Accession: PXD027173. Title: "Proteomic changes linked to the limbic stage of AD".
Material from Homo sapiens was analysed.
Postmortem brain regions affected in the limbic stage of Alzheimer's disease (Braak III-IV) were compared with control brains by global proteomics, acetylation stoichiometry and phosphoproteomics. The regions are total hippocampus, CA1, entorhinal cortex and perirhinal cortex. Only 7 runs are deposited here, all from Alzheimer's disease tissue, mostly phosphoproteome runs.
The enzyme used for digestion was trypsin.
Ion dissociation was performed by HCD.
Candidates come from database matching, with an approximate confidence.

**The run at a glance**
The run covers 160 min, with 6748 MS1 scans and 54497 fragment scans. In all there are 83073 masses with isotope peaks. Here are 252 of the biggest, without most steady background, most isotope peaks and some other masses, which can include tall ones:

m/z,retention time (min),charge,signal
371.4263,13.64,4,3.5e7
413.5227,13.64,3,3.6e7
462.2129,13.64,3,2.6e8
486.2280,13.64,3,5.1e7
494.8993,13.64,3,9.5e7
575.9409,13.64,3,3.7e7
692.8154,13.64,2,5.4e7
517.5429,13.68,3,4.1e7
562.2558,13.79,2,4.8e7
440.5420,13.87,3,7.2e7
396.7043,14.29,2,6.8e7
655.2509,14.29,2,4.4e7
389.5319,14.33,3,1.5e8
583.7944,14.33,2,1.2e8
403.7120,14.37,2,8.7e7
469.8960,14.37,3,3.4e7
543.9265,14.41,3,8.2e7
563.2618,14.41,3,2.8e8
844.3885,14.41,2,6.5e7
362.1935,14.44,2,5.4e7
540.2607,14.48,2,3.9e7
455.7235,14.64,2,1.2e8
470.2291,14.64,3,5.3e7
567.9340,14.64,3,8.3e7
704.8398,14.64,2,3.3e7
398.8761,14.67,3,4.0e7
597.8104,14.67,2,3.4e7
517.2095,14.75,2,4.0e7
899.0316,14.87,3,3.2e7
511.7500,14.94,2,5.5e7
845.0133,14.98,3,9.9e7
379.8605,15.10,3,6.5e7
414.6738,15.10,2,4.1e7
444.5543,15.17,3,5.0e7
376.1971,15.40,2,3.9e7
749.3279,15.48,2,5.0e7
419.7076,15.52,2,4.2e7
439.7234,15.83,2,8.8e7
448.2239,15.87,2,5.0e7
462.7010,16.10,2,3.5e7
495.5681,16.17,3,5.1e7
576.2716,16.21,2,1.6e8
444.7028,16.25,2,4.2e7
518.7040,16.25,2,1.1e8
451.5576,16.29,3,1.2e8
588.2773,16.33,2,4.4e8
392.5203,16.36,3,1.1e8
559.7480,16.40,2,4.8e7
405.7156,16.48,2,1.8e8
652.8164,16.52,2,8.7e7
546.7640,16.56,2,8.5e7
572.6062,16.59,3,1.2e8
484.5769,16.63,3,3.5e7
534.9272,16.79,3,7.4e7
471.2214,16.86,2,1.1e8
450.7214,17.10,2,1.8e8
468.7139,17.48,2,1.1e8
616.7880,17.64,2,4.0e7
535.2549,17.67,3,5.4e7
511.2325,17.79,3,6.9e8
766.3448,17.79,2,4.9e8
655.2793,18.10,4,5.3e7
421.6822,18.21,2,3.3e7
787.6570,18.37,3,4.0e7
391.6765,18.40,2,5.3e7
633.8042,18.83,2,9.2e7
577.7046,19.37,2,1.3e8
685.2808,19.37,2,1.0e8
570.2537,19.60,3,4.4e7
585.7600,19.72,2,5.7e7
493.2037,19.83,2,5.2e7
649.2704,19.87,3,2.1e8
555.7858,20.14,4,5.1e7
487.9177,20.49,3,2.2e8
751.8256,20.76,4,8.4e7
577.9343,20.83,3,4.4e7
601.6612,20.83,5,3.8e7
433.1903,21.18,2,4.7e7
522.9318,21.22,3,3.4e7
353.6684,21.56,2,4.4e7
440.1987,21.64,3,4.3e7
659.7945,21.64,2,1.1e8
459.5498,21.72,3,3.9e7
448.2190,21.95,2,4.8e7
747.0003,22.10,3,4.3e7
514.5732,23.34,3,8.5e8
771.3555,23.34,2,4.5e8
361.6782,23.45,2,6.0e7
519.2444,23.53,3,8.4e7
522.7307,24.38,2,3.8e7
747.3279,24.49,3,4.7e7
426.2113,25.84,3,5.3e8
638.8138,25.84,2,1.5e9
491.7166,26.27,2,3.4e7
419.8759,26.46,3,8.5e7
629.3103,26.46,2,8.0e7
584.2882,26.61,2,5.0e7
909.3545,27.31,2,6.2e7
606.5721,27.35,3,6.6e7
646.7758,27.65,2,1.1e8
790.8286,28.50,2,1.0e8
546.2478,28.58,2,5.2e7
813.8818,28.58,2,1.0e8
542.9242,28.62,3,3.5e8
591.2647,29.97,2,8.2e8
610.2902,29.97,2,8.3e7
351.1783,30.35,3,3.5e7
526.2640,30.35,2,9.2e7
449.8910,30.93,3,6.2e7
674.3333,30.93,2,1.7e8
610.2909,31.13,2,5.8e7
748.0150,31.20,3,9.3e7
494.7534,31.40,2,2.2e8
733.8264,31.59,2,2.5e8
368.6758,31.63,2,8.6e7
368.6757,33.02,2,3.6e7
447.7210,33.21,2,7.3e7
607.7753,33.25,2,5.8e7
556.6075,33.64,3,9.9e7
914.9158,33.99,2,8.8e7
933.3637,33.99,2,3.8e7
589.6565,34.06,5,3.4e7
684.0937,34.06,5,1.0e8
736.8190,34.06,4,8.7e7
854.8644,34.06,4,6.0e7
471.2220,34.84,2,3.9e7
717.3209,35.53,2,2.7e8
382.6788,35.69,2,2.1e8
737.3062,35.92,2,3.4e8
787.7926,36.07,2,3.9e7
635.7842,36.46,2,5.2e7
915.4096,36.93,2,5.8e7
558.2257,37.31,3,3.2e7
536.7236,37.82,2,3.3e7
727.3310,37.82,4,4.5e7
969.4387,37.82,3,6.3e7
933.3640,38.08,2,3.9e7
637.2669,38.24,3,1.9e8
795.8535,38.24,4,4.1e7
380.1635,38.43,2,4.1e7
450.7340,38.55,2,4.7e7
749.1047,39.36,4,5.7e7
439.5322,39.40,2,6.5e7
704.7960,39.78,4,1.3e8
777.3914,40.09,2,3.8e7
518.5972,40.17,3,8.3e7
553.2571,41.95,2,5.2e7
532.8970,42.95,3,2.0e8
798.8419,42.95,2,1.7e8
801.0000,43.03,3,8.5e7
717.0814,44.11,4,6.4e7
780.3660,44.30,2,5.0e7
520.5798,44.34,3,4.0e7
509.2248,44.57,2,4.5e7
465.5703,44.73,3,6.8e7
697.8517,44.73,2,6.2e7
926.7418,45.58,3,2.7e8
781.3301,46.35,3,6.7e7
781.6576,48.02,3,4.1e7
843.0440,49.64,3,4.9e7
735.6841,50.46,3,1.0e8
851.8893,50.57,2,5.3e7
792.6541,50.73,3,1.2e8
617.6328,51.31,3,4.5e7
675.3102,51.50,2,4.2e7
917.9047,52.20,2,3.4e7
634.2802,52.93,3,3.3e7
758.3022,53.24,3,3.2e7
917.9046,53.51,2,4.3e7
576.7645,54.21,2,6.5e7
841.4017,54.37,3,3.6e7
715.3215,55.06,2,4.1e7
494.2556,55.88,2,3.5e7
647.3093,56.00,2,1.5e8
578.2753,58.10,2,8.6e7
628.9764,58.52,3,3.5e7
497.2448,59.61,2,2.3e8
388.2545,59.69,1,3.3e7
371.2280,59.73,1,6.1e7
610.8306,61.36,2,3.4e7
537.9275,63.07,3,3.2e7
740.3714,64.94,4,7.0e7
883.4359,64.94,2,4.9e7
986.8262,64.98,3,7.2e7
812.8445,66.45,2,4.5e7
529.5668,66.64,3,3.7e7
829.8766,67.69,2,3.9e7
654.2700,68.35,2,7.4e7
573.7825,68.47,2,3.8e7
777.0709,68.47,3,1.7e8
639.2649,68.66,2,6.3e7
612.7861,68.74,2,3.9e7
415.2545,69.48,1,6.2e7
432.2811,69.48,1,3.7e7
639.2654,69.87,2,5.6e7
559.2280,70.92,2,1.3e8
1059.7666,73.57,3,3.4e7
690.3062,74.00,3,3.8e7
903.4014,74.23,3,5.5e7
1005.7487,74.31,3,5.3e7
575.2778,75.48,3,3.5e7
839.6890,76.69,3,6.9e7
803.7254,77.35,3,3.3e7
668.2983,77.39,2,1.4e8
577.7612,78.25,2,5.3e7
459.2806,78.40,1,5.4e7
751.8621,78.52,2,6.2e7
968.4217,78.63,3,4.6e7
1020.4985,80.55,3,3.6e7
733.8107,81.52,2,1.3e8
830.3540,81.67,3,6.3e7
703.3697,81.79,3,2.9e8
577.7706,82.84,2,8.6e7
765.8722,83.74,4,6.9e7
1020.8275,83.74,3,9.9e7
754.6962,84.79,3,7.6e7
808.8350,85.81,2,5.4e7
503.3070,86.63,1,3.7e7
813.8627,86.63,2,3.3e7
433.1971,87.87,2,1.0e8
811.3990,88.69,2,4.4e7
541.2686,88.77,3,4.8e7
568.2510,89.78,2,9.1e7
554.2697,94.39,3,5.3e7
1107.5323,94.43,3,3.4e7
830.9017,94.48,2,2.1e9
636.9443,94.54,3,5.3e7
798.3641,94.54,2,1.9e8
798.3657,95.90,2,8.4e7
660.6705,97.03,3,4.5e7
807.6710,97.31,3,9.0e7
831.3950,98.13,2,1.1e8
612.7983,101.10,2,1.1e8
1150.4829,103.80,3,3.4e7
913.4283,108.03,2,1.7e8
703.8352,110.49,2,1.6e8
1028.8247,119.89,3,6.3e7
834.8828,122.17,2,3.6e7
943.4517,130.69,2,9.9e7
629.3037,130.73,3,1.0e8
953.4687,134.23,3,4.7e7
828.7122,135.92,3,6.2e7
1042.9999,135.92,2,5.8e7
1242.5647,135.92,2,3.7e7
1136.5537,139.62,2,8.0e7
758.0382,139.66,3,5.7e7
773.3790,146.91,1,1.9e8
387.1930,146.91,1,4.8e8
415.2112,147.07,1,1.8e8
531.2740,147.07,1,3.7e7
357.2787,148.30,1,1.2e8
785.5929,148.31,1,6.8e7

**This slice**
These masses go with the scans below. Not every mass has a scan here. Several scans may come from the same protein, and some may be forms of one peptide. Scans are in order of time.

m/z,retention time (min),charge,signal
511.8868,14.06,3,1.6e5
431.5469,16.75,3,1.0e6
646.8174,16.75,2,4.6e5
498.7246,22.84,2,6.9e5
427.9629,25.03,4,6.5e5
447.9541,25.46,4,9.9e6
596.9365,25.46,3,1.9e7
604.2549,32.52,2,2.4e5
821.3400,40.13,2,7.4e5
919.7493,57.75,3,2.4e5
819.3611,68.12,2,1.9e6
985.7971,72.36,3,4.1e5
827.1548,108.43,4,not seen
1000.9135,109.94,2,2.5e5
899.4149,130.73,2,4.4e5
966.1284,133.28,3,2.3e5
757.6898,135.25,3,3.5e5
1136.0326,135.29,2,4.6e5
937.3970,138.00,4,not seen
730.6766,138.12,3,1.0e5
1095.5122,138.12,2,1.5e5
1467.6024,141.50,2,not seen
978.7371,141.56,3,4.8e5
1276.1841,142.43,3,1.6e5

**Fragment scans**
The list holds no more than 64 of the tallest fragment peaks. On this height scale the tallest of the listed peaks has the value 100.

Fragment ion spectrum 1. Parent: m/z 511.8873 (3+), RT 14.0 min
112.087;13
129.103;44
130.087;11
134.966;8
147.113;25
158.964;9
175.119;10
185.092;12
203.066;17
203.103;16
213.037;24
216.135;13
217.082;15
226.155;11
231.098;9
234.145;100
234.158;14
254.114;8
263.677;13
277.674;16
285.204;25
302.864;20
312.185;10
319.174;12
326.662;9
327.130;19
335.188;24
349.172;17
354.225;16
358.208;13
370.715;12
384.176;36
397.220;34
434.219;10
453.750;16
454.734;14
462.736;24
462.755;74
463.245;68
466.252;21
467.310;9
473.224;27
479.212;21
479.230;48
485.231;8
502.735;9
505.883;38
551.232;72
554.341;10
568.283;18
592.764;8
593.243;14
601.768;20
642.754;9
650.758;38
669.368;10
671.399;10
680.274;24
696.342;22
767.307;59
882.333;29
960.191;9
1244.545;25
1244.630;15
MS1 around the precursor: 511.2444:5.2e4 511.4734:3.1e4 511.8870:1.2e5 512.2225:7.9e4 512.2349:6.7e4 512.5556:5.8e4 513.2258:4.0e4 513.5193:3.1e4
Marked peaks:
ion	m/z
y1	147.113
y2	234.145
y3	349.172
y5	551.232
y6	680.274
y7	767.307
y8	882.333
b2	285.204
b5(2+)	326.662
b6(2+)	384.176
b10(2+)	593.243
b11(2+)	650.758
y1-18	129.103
y1-17	130.087
y2-18	216.135
b3-98	354.225
b4-98	467.310
b4-98(2+)	234.158
b5-98	554.341
b5-98(2+)	277.674
b6-98	669.368
b6-98(2+)	335.188
b11-98(2+)	601.768
precursor-98(3+)	479.230
precursor-18(3+)	505.883
internal SD	203.066
internal SE	217.082
Imm-R-17	112.087
ID: RKS[+79.9663]LSDSESDDSK - 0.98

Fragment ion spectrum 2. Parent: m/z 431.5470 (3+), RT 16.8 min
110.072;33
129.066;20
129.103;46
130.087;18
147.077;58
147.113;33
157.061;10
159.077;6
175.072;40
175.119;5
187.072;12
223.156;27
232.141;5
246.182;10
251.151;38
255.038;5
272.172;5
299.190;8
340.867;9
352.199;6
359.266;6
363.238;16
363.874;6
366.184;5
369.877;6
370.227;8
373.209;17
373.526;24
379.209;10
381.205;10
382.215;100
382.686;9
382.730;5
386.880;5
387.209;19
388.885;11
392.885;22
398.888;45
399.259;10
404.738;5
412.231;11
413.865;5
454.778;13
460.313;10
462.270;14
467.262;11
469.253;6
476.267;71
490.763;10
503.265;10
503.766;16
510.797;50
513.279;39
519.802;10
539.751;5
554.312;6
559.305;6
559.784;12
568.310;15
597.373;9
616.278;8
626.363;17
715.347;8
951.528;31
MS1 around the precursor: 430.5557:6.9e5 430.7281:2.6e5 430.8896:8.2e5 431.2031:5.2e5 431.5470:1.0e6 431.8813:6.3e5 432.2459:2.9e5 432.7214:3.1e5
Marked peaks:
ion	m/z
y1	147.113
y2	246.182
y3	359.266
y4	460.313
y5	597.373
y5(2+)	299.190
y6(2+)	363.238
y9(2+)	559.784
y9(3+)	373.526
b2	175.072
y1-18	129.103
y1-17	130.087
y8-98(2+)	462.270
y9-98(2+)	510.797
y10-98(2+)	554.312
b2-18	157.061
a2	147.077
precursor-98(3+)	398.888
internal HTL	352.199
Imm-H	110.072
ID: SSPT[+79.9663]DKHTLVK - 0.98

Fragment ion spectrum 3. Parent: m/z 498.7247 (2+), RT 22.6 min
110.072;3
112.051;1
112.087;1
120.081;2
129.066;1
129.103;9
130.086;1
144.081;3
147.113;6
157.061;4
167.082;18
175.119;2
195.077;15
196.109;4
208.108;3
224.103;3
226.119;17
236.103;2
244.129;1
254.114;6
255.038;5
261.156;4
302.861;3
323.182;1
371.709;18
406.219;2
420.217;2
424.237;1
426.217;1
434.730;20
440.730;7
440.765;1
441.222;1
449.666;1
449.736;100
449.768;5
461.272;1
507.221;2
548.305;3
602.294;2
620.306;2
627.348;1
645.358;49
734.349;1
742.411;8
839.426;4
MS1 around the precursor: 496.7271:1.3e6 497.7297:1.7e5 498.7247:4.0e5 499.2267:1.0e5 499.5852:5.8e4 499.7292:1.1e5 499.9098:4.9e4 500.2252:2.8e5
Marked peaks:
ion	m/z
y1	147.113
y2	261.156
y4	461.272
y5	548.305
y6	645.358
y6(2+)	323.182
y7	742.411
y7(2+)	371.709
b2	255.038
y1-18	129.103
y1-17	130.086
y2-17	244.129
y6-18	627.348
y8-98(2+)	406.219
b2-98	157.061
b3-98	254.114
precursor-98(2+)	449.736
ID: SS[+79.9663]PPSSLNK - 0.95

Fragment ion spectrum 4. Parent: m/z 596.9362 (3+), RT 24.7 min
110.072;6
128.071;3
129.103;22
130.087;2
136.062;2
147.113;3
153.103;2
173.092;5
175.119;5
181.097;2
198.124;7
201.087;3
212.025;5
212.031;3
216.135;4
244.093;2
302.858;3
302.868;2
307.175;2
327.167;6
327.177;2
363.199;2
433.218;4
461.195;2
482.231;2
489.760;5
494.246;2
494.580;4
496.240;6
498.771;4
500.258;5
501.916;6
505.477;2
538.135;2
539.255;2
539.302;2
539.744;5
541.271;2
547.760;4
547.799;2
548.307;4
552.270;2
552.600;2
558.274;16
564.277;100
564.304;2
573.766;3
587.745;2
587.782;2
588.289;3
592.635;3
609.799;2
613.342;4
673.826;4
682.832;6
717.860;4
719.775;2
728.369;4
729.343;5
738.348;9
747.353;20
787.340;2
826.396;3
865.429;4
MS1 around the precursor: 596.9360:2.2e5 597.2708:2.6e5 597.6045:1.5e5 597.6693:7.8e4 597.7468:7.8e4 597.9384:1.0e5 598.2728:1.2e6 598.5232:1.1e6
Marked peaks:
ion	m/z
y1	175.119
y3	363.199
y4	500.258
y5	613.342
y5(2+)	307.175
y6	728.369
y7	865.429
y7(2+)	433.218
y8(2+)	489.760
y11(2+)	682.832
y12(2+)	747.353
y13(3+)	541.271
y10-17(2+)	609.799
y11-18(2+)	673.826
y12-18(2+)	738.348
b2-98	198.124
b3-98	327.167
b7-98	826.396
b8-98(2+)	482.231
b9-98(2+)	539.744
precursor-98(3+)	564.277
Imm-H	110.072
ID: S[+79.9663]KEEQELHDIHSTR - 0.99

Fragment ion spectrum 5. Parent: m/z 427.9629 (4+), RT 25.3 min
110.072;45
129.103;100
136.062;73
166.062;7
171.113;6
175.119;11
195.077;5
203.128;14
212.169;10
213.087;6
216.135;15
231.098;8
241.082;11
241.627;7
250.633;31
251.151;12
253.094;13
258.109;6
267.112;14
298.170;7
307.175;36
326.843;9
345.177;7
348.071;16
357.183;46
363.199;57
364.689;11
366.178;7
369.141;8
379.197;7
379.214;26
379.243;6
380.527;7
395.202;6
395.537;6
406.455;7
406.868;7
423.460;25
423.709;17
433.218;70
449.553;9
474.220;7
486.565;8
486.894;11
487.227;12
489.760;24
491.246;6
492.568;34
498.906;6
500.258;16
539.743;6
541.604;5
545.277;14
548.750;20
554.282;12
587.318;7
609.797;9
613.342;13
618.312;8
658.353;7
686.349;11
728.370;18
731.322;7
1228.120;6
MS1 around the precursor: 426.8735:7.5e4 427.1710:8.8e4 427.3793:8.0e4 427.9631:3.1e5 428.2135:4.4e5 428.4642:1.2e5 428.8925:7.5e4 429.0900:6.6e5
Compared with scan 4, this peptide measures about 79.96 Da lighter. The peaks in common include scan 4's y1, y3, y4, y5, y5(2+), y6, y7(2+) and y8(2+).
Marked peaks:
ion	m/z
y1	175.119
y3	363.199
y4	500.258
y4(2+)	250.633
y5	613.342
y5(2+)	307.175
y6	728.370
y6(2+)	364.689
y7(2+)	433.218
y8(2+)	489.760
y8(3+)	326.843
y9(2+)	554.282
y10(2+)	618.312
b2	216.135
b3	345.177
b4	474.220
b6	731.322
b9(2+)	548.750
b11(3+)	449.553
y4-18(2+)	241.627
y5-18(2+)	298.170
y9-18(2+)	545.277
y10-17(2+)	609.797
b9-18(2+)	539.743
precursor-18(4+)	423.460
precursor-17(4+)	423.709
internal LH	251.151
internal HD	253.094
internal EQ	258.109
internal LHD	366.178
Imm-H	110.072
ID: SKEEQELHDIHSTR - 0.99

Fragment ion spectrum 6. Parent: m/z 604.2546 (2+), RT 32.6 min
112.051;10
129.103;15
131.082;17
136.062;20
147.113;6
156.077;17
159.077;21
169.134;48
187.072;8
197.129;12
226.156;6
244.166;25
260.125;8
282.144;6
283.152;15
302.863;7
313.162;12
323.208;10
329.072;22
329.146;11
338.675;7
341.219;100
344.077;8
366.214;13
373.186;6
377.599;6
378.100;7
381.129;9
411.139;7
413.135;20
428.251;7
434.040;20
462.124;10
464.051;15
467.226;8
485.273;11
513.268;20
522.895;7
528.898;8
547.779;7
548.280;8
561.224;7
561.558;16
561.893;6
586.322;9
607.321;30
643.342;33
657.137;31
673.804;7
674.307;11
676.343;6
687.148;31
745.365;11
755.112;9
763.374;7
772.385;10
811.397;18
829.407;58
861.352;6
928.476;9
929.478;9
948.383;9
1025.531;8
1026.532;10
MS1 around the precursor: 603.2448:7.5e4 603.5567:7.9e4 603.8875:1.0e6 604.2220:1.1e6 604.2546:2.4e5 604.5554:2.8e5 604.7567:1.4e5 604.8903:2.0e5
Marked peaks:
ion	m/z
y1	156.077
y3	366.214
y6	607.321
y8	861.352
y9	948.383
b2	159.077
b3	260.125
y7-98	676.343
y7-98(2+)	338.675
y8-98	763.374
b4-18	329.146
a2	131.082
ID: SATSSS[+79.9663]PGSPLH - 0.50; alternatively SATSSS[+79.9663]PGSPIH - 0.50

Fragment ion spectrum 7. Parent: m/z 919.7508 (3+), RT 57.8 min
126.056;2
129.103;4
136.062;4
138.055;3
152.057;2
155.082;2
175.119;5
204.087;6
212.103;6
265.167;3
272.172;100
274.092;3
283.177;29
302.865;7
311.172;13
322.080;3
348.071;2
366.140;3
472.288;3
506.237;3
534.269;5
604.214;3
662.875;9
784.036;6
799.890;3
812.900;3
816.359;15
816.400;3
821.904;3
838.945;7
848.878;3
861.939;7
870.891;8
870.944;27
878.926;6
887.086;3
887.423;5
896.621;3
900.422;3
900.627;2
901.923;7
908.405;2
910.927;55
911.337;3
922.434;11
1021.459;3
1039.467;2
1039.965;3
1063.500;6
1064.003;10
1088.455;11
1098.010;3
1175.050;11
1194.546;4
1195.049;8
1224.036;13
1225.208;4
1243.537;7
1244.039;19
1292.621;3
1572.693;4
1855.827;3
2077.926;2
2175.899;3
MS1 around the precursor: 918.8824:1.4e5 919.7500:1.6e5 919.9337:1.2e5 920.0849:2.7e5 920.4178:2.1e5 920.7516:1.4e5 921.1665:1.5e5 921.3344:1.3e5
Marked peaks:
ion	m/z
y1	175.119
y2	272.172
y13	1292.621
y18(2+)	922.434
y21(2+)	1063.500
y24(2+)	1224.036
b2	155.082
b3	212.103
b4	311.172
b26(2+)	1243.537
y22-98(2+)	1098.010
y24-98(2+)	1175.050
b7-98	534.269
b10-98	816.400
b26-98(2+)	1194.546
a4	283.177
precursor-98(3+)	887.086
internal PGS[+79.9663]	322.080
internal PGS[+79.9663]PGQ	604.214
precursor-98(3+) 13C	887.423
y21(2+) 13C	1064.003
b26-98(2+) 13C	1195.049
b26(2+) 13C	1244.039
ID: GPGVPGS[+79.9663]PGQPETSHPSQGPAEAPADPR - 0.90

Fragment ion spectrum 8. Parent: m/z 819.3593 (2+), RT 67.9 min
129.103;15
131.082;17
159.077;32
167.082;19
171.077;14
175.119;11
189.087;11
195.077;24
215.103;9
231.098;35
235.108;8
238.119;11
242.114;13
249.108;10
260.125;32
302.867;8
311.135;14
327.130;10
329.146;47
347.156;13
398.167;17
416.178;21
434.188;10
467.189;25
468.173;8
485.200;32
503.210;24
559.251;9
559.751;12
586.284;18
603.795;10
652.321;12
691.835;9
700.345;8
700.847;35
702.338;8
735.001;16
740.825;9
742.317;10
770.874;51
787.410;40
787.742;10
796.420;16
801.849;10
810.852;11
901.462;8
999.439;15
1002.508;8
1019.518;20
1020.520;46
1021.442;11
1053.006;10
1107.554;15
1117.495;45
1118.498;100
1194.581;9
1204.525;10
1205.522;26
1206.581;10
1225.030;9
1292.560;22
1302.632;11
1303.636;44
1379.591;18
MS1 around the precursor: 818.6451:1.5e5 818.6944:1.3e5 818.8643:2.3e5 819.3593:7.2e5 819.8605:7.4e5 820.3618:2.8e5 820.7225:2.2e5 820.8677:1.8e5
Marked peaks:
ion	m/z
y2	249.108
y5	586.284
y7	796.420
y10	1117.495
y10(2+)	559.251
y11	1204.525
b2	159.077
b3	260.125
b4	347.156
b5	434.188
y2-18	231.098
y10-98	1019.518
b3-18	242.114
b4-18	329.146
b5-18	416.178
b6-18	503.210
a2	131.082
y10(2+) 13C	559.751
ID: SATSSSPGS[+79.9663]PLHSLET - 0.50; alternatively SATSSSPGS[+79.9663]PIHSLET - 0.50

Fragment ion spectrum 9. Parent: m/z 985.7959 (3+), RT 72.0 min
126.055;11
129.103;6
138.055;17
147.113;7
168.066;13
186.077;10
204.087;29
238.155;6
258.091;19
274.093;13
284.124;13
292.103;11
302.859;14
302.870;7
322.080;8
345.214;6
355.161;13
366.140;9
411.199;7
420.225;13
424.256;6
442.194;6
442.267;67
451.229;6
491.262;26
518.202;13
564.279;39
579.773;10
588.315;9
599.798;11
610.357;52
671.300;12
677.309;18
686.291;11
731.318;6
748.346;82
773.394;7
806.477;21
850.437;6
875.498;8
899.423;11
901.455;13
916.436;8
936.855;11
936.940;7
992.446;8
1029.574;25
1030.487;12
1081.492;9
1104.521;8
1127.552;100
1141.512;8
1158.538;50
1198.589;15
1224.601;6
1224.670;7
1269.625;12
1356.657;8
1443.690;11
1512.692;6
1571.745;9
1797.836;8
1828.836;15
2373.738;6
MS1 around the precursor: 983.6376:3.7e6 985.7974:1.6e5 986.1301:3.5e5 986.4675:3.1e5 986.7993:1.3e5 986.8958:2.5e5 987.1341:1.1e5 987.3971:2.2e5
Marked peaks:
ion	m/z
y1	147.113
y3	345.214
y4	442.267
y6	610.357
y8	806.477
y11	1127.552
y11(2+)	564.279
y12	1198.589
y12(2+)	599.798
y13	1269.625
y14	1356.657
y15	1443.690
y17	1571.745
y19	1797.836
y19(2+)	899.423
y23(2+)	1104.521
b2	258.091
b6	677.309
b7	748.346
b9	916.436
b10	1030.487
b11	1158.538
b15	1512.692
b19	1828.836
y1-18	129.103
y4-18	424.256
y9-98	875.498
y11-98	1029.574
y19-98(2+)	850.437
b7-17	731.318
b11-17	1141.512
internal PEG	284.124
internal PGS[+79.9663]	322.080
internal QPE	355.161
internal PANQ	411.199
internal PPPQ	420.225
internal PEGAS	442.194
internal PPPQA	491.262
internal PGS[+79.9663]PV	518.202
internal PPPQAP	588.315
ID: PC[+57.0215]PPPQAPANQPEGASSAAPGS[+79.9663]PVPAPPTK - 0.99

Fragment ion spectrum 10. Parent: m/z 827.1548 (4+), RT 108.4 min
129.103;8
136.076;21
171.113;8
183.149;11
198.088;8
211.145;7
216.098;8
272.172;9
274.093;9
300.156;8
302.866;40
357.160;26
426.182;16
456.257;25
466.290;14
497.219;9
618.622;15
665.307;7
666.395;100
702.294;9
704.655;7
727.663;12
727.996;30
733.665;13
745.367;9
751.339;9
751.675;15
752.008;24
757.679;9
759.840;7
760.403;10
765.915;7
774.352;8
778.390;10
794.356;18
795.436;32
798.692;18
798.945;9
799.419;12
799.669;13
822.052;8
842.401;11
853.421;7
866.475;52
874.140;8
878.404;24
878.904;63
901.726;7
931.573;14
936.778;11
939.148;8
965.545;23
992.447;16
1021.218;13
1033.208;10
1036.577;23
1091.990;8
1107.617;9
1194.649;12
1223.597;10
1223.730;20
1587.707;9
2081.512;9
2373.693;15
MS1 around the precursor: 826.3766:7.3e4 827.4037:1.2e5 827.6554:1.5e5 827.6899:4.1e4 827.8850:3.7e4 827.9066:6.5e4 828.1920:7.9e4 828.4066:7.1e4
Marked peaks:
ion	m/z
y2	272.172
y4	456.257
y6	666.395
y7	795.436
y8	866.475
y9	965.545
y10	1036.577
y11	1107.617
y12	1194.649
b2	171.113
b8	842.401
b13(2+)	702.294
b15	1587.707
b15(2+)	794.356
b17(2+)	878.404
b19(2+)	992.447
y24-18(2+)	1223.597
b15-98(2+)	745.367
internal VAE	300.156
internal PMQ	357.160
ID: LGGAEEERPGT[+79.9663]PELAPAPMQSAAVAEPLPSPR - 0.90

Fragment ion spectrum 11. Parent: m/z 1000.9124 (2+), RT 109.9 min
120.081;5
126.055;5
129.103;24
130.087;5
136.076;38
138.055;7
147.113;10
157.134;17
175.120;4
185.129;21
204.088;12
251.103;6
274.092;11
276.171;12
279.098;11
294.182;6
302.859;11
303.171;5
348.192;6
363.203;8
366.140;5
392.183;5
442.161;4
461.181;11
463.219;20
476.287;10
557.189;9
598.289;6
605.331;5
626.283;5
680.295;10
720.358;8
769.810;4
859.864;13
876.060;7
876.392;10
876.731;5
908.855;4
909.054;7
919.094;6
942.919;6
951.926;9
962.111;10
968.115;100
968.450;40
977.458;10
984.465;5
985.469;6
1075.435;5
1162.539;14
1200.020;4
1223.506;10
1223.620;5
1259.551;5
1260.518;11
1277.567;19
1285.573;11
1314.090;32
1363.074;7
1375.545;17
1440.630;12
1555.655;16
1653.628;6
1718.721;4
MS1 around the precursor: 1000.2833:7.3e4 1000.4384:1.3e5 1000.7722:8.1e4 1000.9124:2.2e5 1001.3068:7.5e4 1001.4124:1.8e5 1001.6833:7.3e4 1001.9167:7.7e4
Marked peaks:
ion	m/z
y1	147.113
y2	294.182
y3	461.181
y8	1075.435
y10	1260.518
y11	1375.545
y12(2+)	769.810
y13	1653.628
y14(2+)	908.855
b2	185.129
b3	348.192
b4	463.219
b5	626.283
y1-18	129.103
y1-17	130.087
y2-18	276.171
y3-98	363.203
y4-98	476.287
y5-98	605.331
y6-98	720.358
y8-98	977.458
y10-98	1162.539
y11-98	1277.567
y12-98	1440.630
y13-98	1555.655
y14-98	1718.721
y14-98(2+)	859.864
a2	157.134
a5	598.289
precursor-98(2+)	951.926
internal YD-28	251.103
internal YD	279.098
internal LYD	392.183
internal YDY	442.161
internal YDYD	557.189
Imm-F	120.081
Imm-Y	136.076
ID: ALYDYDGQEQDELS[+79.9663]FK - 0.99

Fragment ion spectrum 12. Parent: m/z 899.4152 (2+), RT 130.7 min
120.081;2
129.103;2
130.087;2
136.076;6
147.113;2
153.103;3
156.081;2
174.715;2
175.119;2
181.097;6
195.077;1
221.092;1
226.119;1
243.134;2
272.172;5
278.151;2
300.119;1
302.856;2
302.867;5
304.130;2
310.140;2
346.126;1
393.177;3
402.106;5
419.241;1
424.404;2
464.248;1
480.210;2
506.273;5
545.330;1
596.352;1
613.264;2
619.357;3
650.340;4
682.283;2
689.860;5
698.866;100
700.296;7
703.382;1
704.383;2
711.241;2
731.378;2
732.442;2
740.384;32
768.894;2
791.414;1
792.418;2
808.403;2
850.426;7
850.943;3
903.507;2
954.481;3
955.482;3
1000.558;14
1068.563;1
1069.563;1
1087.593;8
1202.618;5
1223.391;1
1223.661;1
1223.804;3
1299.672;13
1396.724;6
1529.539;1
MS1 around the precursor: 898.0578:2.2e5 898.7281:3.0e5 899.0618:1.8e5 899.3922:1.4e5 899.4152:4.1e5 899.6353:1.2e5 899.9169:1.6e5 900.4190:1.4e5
Marked peaks:
ion	m/z
y1	175.119
y2	272.172
y3	419.241
y4	506.273
y5	619.357
y6	732.442
y8	903.507
y9	1000.558
y10	1087.593
y11	1202.618
y12	1299.672
y12(2+)	650.340
y13	1396.724
y13(2+)	698.866
b2	221.092
b3	402.106
b6	711.241
y13-18(2+)	689.860
y14-98(2+)	740.384
y15-98(2+)	768.894
b3-98	304.130
b6-98	613.264
b7-98	700.296
precursor-98(2+)	850.426
internal PDS	300.119
internal PPD	310.140
Imm-F	120.081
Imm-Y	136.076
ID: YGT[+79.9663]PPDSPGNLLSFPR - 0.99

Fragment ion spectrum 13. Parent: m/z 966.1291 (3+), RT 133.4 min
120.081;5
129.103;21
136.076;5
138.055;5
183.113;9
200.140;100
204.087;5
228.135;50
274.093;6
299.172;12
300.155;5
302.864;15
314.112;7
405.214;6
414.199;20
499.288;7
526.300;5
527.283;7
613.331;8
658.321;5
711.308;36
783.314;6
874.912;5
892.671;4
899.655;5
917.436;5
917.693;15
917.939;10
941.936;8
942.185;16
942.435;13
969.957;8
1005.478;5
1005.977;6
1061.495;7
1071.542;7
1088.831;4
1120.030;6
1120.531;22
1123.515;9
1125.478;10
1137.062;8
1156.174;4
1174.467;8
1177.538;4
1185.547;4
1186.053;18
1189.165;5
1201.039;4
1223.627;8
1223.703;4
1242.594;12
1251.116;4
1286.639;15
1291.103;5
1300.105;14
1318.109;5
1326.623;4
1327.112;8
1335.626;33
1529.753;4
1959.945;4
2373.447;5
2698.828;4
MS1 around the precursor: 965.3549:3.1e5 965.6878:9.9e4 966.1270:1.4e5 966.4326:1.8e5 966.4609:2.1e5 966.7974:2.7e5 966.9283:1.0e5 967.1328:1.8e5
Marked peaks:
ion	m/z
y2	314.112
y6	711.308
y17(2+)	969.957
y18(2+)	1005.478
y20(2+)	1120.030
y21(2+)	1185.547
b2	228.135
b3	299.172
b4	414.199
b5	527.283
b6	658.321
y6-98	613.331
y23-17(2+)	1291.103
a2	200.140
a5	499.288
internal IAD	300.155
internal PATQK	526.300
y18(2+) 13C	1005.977
ID: NIADLMTQAGVEELESENKIPATQKS[+79.9663] - 0.60; alternatively NIADLMTQAGVEELESENKIPAT[+79.9663]QKS - 0.30

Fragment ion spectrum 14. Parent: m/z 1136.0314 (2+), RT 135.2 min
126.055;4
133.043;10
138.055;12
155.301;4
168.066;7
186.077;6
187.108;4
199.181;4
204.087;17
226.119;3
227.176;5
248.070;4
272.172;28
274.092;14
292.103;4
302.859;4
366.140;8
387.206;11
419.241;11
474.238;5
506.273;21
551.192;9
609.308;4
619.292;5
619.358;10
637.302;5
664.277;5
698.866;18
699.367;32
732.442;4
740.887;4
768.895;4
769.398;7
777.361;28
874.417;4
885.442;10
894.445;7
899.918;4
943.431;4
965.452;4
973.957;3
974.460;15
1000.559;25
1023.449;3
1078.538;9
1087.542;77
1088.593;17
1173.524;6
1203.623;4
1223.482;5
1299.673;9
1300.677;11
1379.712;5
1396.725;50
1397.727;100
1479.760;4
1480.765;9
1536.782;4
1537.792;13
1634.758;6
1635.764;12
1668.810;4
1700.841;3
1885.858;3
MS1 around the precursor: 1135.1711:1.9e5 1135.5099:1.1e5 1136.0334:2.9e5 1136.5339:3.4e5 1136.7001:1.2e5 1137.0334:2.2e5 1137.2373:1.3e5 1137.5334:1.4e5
Relative to scan 12, the neutral mass is about 473.23 Da heavier. Recurring here: that scan's y3, y4, y5, y6, y9, y12, y13 and y13(2+).
Marked peaks:
ion	m/z
y2	272.172
y3	419.241
y4	506.273
y5	619.358
y6	732.442
y9	1000.559
y12	1299.673
y13	1396.725
y13(2+)	698.866
y15	1634.758
b2	227.176
b3	387.206
b4	474.238
b5	637.302
y14-98	1479.760
y15-98	1536.782
y15-98(2+)	768.895
y18-98(2+)	973.957
b5-18	619.292
b7-98	777.361
b8-98	874.417
b11-98	1173.524
a2	199.181
a5	609.308
Imm-C(cam)	133.043
y15-98(2+) 13C	769.398
y12 13C	1300.677
ID: LLC[+57.0215]SYGT[+79.9663]PPDSPGNLLSFPR - 0.99

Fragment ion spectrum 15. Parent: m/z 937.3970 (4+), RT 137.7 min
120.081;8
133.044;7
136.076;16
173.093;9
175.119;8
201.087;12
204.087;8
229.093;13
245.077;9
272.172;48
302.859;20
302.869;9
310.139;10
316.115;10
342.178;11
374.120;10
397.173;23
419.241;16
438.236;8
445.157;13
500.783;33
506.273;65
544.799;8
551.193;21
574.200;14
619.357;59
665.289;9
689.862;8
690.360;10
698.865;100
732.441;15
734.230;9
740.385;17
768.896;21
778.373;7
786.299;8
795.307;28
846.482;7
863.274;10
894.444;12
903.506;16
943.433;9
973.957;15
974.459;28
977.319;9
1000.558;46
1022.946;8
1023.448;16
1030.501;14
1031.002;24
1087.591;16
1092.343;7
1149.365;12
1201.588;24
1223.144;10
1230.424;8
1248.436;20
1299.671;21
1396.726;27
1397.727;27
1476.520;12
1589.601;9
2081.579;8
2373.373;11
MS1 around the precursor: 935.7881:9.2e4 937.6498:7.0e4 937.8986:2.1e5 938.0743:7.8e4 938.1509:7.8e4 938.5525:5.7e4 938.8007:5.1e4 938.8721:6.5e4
Against scan 14, this peptide measures about 1475.51 Da heavier. Recurring here: scan 14's y3, y4, y5, y6, y9, y12, y13 and y13(2+).
Marked peaks:
ion	m/z
y1	175.119
y2	272.172
y3	419.241
y4	506.273
y5	619.357
y6	732.441
y7	846.482
y8	903.506
y9	1000.558
y9(2+)	500.783
y10	1087.591
y12	1299.671
y13	1396.726
y13(2+)	698.865
y18(2+)	1022.946
b2	201.087
b3	316.115
b4	445.157
b5	574.200
b6	734.230
b7	863.274
b8	977.319
b9	1092.343
b10	1149.365
b11	1248.436
b14	1476.520
b15	1589.601
y13-18(2+)	689.862
y14-98(2+)	740.385
y15-98(2+)	768.896
y18-98(2+)	973.957
y19-98(2+)	1030.501
b11-18	1230.424
a2	173.093
internal GGN	229.093
internal ED	245.077
internal PPD	310.139
internal GGNL	342.178
internal EDE	374.120
internal PPDS	397.173
Imm-F	120.081
Imm-C(cam)	133.044
Imm-Y	136.076
y13-18(2+) 13C	690.360
y18-98(2+) 13C	974.459
y18(2+) 13C	1023.448
y19-98(2+) 13C	1031.002
y13 13C	1397.727
ID: AEDEEC[+57.0215]ENDGVGGNLLC[+57.0215]SYGT[+79.9663]PPDSPGNLLSFPR - 0.98

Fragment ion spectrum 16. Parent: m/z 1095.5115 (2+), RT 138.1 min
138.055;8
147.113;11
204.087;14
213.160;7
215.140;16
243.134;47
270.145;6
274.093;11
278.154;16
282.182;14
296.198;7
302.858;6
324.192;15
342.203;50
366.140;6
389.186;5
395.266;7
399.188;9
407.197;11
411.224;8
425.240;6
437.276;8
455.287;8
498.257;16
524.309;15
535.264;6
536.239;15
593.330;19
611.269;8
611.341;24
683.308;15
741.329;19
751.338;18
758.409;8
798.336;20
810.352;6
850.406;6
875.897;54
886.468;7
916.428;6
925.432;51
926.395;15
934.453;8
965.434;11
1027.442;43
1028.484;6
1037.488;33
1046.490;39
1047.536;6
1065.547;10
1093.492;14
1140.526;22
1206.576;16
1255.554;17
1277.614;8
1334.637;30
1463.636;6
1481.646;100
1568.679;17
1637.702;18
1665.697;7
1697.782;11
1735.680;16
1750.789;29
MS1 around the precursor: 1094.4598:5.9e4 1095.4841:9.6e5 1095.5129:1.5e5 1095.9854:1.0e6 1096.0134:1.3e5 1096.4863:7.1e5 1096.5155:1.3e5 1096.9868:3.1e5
Marked peaks:
ion	m/z
y4	535.264
y6	751.338
y7	850.406
y8	965.434
y9	1093.492
y10	1206.576
y11	1277.614
y12	1334.637
y15	1697.782
b2	213.160
b3-98	282.182
b4-98	395.266
b5-98	524.309
b6-98	611.341
b7-98	758.409
b9-98	886.468
ID: VLS[+79.9663]IESFGALQDVSESSWR - 0.85; alternatively VLSIES[+79.9663]FGALQDVSESSWR - 0.15

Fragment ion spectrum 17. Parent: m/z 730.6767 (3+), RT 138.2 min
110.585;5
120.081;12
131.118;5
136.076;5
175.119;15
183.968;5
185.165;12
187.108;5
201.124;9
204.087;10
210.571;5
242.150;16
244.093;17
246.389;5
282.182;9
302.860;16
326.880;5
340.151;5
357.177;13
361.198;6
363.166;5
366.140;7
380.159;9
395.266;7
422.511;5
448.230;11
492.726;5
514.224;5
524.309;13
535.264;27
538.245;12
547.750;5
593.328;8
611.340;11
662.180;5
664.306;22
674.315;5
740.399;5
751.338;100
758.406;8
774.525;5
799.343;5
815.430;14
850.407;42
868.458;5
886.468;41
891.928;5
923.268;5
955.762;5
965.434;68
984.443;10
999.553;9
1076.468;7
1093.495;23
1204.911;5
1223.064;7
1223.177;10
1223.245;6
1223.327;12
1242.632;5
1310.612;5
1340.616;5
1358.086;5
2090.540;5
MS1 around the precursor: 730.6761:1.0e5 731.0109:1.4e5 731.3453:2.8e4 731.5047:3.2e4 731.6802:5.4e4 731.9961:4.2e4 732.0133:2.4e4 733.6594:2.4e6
The same neutral mass as scan 16, in a different charge state and at about the same time. The peaks in common include scan 16's y4, y6, y7, y8 and y9.
Marked peaks:
ion	m/z
y1	175.119
y2	361.198
y3	448.230
y4	535.264
y5	664.306
y6	751.338
y7	850.407
y8	965.434
y9	1093.495
b3	380.159
b9	984.443
b12	1340.616
y9-17	1076.468
y9-18(2+)	538.245
b3-98	282.182
b4-98	395.266
b5-98	524.309
b6-98	611.340
b7-98	758.406
b8-98	815.430
b9-98	886.468
b10-98	999.553
b12-98	1242.632
a2	185.165
internal VS	187.108
internal LQ	242.150
internal QD	244.093
internal LQD	357.177
internal SFGA	363.166
Imm-F	120.081
ID: VLS[+79.9663]IESFGALQDVSESSWR - 0.95

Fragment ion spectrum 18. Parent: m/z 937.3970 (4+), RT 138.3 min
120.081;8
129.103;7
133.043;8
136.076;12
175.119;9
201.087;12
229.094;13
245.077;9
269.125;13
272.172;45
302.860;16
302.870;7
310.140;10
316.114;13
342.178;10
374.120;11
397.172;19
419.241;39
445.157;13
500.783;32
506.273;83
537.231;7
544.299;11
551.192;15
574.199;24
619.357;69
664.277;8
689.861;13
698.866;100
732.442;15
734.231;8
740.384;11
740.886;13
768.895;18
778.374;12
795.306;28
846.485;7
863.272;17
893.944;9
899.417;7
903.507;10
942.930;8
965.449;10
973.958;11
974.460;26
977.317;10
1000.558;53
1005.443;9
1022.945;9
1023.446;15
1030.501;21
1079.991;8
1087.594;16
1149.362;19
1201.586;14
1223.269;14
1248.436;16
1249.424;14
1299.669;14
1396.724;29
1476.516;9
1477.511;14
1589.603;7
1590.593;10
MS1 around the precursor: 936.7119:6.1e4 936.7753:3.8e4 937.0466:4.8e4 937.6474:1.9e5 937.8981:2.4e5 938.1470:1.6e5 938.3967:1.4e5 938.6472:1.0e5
The same precursor as scan 15. Recurring here: scan 15's y8, y9, y9(2+), y10, y12, y13, y13(2+) and y18(2+).
Marked peaks:
ion	m/z
y1	175.119
y2	272.172
y3	419.241
y4	506.273
y5	619.357
y6	732.442
y7	846.485
y8	903.507
y9	1000.558
y9(2+)	500.783
y10	1087.594
y10(2+)	544.299
y12	1299.669
y13	1396.724
y13(2+)	698.866
y16(2+)	899.417
y17(2+)	942.930
y18(2+)	1022.945
b2	201.087
b3	316.114
b4	445.157
b5	574.199
b6	734.231
b7	863.272
b8	977.317
b10	1149.362
b11	1248.436
b14	1476.516
b15	1589.603
y13-18(2+)	689.861
y14-98(2+)	740.384
y15-98(2+)	768.895
y17-98(2+)	893.944
y18-98(2+)	973.958
y19-98(2+)	1030.501
internal GGN	229.094
internal ED	245.077
internal PGN	269.125
internal PPD	310.140
internal GGNL	342.178
internal EDE	374.120
internal PPDS	397.172
Imm-F	120.081
Imm-C(cam)	133.043
Imm-Y	136.076
y14-98(2+) 13C	740.886
y18-98(2+) 13C	974.460
y18(2+) 13C	1023.446
b14 13C	1477.511
b15 13C	1590.593
ID: AEDEEC[+57.0215]ENDGVGGNLLC[+57.0215]SYGT[+79.9663]PPDSPGNLLSFPR - 0.99

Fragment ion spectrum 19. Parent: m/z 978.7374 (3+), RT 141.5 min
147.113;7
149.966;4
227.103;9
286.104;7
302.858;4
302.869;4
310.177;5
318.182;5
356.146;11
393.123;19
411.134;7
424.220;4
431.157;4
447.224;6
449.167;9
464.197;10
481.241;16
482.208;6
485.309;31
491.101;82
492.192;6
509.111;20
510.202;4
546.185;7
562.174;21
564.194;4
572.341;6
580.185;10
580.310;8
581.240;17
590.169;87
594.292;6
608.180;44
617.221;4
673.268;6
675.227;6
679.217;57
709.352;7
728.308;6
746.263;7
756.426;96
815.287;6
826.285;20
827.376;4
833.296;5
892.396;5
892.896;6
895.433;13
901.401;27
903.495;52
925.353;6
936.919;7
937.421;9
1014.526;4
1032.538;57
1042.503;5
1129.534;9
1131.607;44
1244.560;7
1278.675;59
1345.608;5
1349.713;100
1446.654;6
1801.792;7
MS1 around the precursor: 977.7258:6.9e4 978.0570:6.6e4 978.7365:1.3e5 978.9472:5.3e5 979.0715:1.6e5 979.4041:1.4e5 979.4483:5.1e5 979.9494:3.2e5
Marked peaks:
ion	m/z
y1	147.113
y2	310.177
y3	424.220
y4	481.241
y5	580.310
y6	709.352
y7	895.433
y8	1042.503
y9	1129.534
y10	1244.560
y11	1345.608
y12	1446.654
y15	1801.792
y15(2+)	901.401
y16(2+)	936.919
y15-18(2+)	892.396
b3-98	286.104
b4-98	449.167
b5-98	564.194
y15-18(2+) 13C	892.896
y16(2+) 13C	937.421
ID: [+42.0106]-S[+79.9663]SSYDEASLAPEETTDSFWEVGNYK - 0.45; alternatively [+42.0106]-SSS[+79.9663]YDEASLAPEETTDSFWEVGNYK - 0.15; alternatively [+42.0106]-SSSYDEAS[+79.9663]LAPEETTDSFWEVGNYK - 0.15; alternatively [+42.0106]-SS[+79.9663]SYDEASLAPEETTDSFWEVGNYK - 0.15

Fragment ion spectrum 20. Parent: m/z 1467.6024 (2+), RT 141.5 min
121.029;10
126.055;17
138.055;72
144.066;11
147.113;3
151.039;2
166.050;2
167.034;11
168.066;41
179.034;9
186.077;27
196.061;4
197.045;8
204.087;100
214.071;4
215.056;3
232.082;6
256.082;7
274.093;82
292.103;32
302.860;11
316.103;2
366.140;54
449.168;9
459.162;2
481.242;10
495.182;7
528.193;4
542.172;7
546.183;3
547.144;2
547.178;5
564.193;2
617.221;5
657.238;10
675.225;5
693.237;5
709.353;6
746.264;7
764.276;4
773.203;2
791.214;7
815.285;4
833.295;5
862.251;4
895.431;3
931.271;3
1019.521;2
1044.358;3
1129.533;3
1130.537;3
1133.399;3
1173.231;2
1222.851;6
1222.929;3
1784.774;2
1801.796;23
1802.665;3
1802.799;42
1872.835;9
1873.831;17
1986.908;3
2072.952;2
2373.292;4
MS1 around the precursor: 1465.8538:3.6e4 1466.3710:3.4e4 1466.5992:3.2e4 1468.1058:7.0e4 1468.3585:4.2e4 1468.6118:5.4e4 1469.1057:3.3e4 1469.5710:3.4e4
Marked peaks:
ion	m/z
y1	147.113
y4	481.242
y6	709.353
y7	895.431
y9	1129.533
y15	1801.796
y16	1872.835
y18	2072.952
b4	547.144
b6	791.214
b7	862.251
b10	1133.399
y15-17	1784.774
b4-98	449.168
b5-98	564.193
b6-98	693.237
b6-18	773.203
b7-98	764.276
b8-18	931.271
b9-18	1044.358
y9 13C	1130.537
y15 13C	1802.799
y16 13C	1873.831
ID: [+42.0106]-S[+79.9663]SSYDEASLAPEETTDSFWEVGNYK - 0.80; alternatively [+42.0106]-SSS[+79.9663]YDEASLAPEETTDSFWEVGNYK - 0.05

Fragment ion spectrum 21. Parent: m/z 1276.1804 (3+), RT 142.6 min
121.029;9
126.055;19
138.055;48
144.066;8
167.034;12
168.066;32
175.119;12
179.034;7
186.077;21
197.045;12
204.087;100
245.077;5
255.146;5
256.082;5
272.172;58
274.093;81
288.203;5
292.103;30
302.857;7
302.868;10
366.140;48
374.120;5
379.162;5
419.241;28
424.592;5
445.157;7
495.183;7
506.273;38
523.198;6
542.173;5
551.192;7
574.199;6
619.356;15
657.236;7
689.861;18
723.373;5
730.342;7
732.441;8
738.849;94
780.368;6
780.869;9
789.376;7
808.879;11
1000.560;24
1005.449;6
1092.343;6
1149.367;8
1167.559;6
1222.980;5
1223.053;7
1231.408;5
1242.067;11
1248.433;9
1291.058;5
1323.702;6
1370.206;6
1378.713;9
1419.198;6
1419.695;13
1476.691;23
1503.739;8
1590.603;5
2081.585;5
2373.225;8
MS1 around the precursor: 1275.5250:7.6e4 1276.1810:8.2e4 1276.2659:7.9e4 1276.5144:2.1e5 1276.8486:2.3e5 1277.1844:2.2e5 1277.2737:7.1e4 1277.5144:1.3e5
Compared with scan 15, the neutral mass is about 79.96 Da heavier. The peaks in common include that scan's b11, y1, y2, y3, y4, y5, y6 and y9. Shifted by that mass, divided by the ion's charge: scan 15's y10 to 1167.559, y13 to 1476.691, y13(2+) to 738.849.
Marked peaks:
ion	m/z
y1	175.119
y2	272.172
y3	419.241
y4	506.273
y5	619.356
y6	732.441
y9	1000.560
y10	1167.559
y13	1476.691
y13(2+)	738.849
b4	445.157
b5	574.199
b9	1092.343
b10	1149.367
b11	1248.433
y2-17	255.146
y13-98	1378.713
y13-98(2+)	689.861
y13-17(2+)	730.342
y14-98(2+)	780.368
y15-98(2+)	808.879
b11-17	1231.408
internal EDE	374.120
y14-98(2+) 13C	780.869
ID: AEDEEC[+57.0215]ENDGVGGNLLC[+57.0215]SYGT[+79.9663]PPDS[+79.9663]PGNLLSFPR - 0.65; alternatively AEDEEC[+57.0215]ENDGVGGNLLC[+57.0215]S[+79.9663]YGTPPDS[+79.9663]PGNLLSFPR - 0.20; alternatively AEDEEC[+57.0215]ENDGVGGNLLC[+57.0215]SY[+79.9663]GTPPDS[+79.9663]PGNLLSFPR - 0.05

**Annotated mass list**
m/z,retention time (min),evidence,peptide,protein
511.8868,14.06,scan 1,RKS[+79.9663]LSDSESDDSK,CBX3
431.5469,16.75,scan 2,SSPT[+79.9663]DKHTLVK,ATP2B2 (or a close relative)
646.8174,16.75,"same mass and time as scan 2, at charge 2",SSPT[+79.9663]DKHTLVK,ATP2B2 (or a close relative)
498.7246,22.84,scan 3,SS[+79.9663]PPSSLNK,ATP2B2
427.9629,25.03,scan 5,SKEEQELHDIHSTR,GPM6A
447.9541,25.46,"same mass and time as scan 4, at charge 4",S[+79.9663]KEEQELHDIHSTR,GPM6A
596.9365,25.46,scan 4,S[+79.9663]KEEQELHDIHSTR,GPM6A
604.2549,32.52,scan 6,SATSSS[+79.9663]PGSPLH (I or L uncertain),ATP2B2 (or a close relative)
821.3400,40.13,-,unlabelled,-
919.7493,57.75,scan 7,GPGVPGS[+79.9663]PGQPETSHPSQGPAEAPADPR,KNDC1
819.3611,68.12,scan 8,SATSSSPGS[+79.9663]PLHSLET (I or L uncertain),ATP2B2 (or a close relative)
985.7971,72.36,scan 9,PC[+57.0215]PPPQAPANQPEGASSAAPGS[+79.9663]PVPAPPTK,KNDC1
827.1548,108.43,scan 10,LGGAEEERPGT[+79.9663]PELAPAPMQSAAVAEPLPSPR,SHANK3
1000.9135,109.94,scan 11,ALYDYDGQEQDELS[+79.9663]FK,PACSIN1
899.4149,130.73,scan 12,YGT[+79.9663]PPDSPGNLLSFPR,PIP4K2B
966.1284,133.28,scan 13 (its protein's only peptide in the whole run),NIADLMTQAGVEELESENKIPATQKS[+79.9663] (site uncertain),HSBP1 (rests on one peptide)
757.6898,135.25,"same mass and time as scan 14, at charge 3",LLC[+57.0215]SYGT[+79.9663]PPDSPGNLLSFPR,PIP4K2B
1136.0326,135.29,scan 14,LLC[+57.0215]SYGT[+79.9663]PPDSPGNLLSFPR,PIP4K2B
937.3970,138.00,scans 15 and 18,AEDEEC[+57.0215]ENDGVGGNLLC[+57.0215]SYGT[+79.9663]PPDSPGNLLSFPR,PIP4K2B
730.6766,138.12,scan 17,VLS[+79.9663]IESFGALQDVSESSWR,KNDC1
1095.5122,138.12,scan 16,VLS[+79.9663]IESFGALQDVSESSWR (site uncertain),KNDC1
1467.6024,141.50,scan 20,[+42.0106]-S[+79.9663]SSYDEASLAPEETTDSFWEVGNYK (site uncertain),PACSIN1
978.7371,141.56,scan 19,[+42.0106]-S[+79.9663]SSYDEASLAPEETTDSFWEVGNYK (site uncertain),PACSIN1
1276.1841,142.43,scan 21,AEDEEC[+57.0215]ENDGVGGNLLC[+57.0215]SYGT[+79.9663]PPDS[+79.9663]PGNLLSFPR (site uncertain),PIP4K2B

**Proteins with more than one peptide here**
- Scans 2, 3, 6 and 8: 4 peptides of Plasma membrane calcium-transporting ATPase 2 (ATP2B2, Q01814). These scans cover residues 791-801, 1200-1208 and 1226-1241 of its 1243 residues. 3 of the peptides could also come from a close relative.
- Scans 7, 9, 16 and 17: 3 peptides of Kinase non-catalytic C-lobe domain-containing protein 1 (KNDC1, Q76NI1). These scans cover residues 198-216, 386-413 and 759-788 of its 1749 residues.
- Scans 11, 19 and 20: 2 peptides of Protein kinase C and casein kinase substrate in neurons protein 1 (PACSIN1, Q9BY11). These scans cover residues 2-26 and 392-407 of its 444 residues.
- Scans 12, 14, 15, 18 and 21: 3 peptides of Phosphatidylinositol 5-phosphate 4-kinase type-2 beta (PIP4K2B, P78356). These scans cover residues 302-335 of its 416 residues.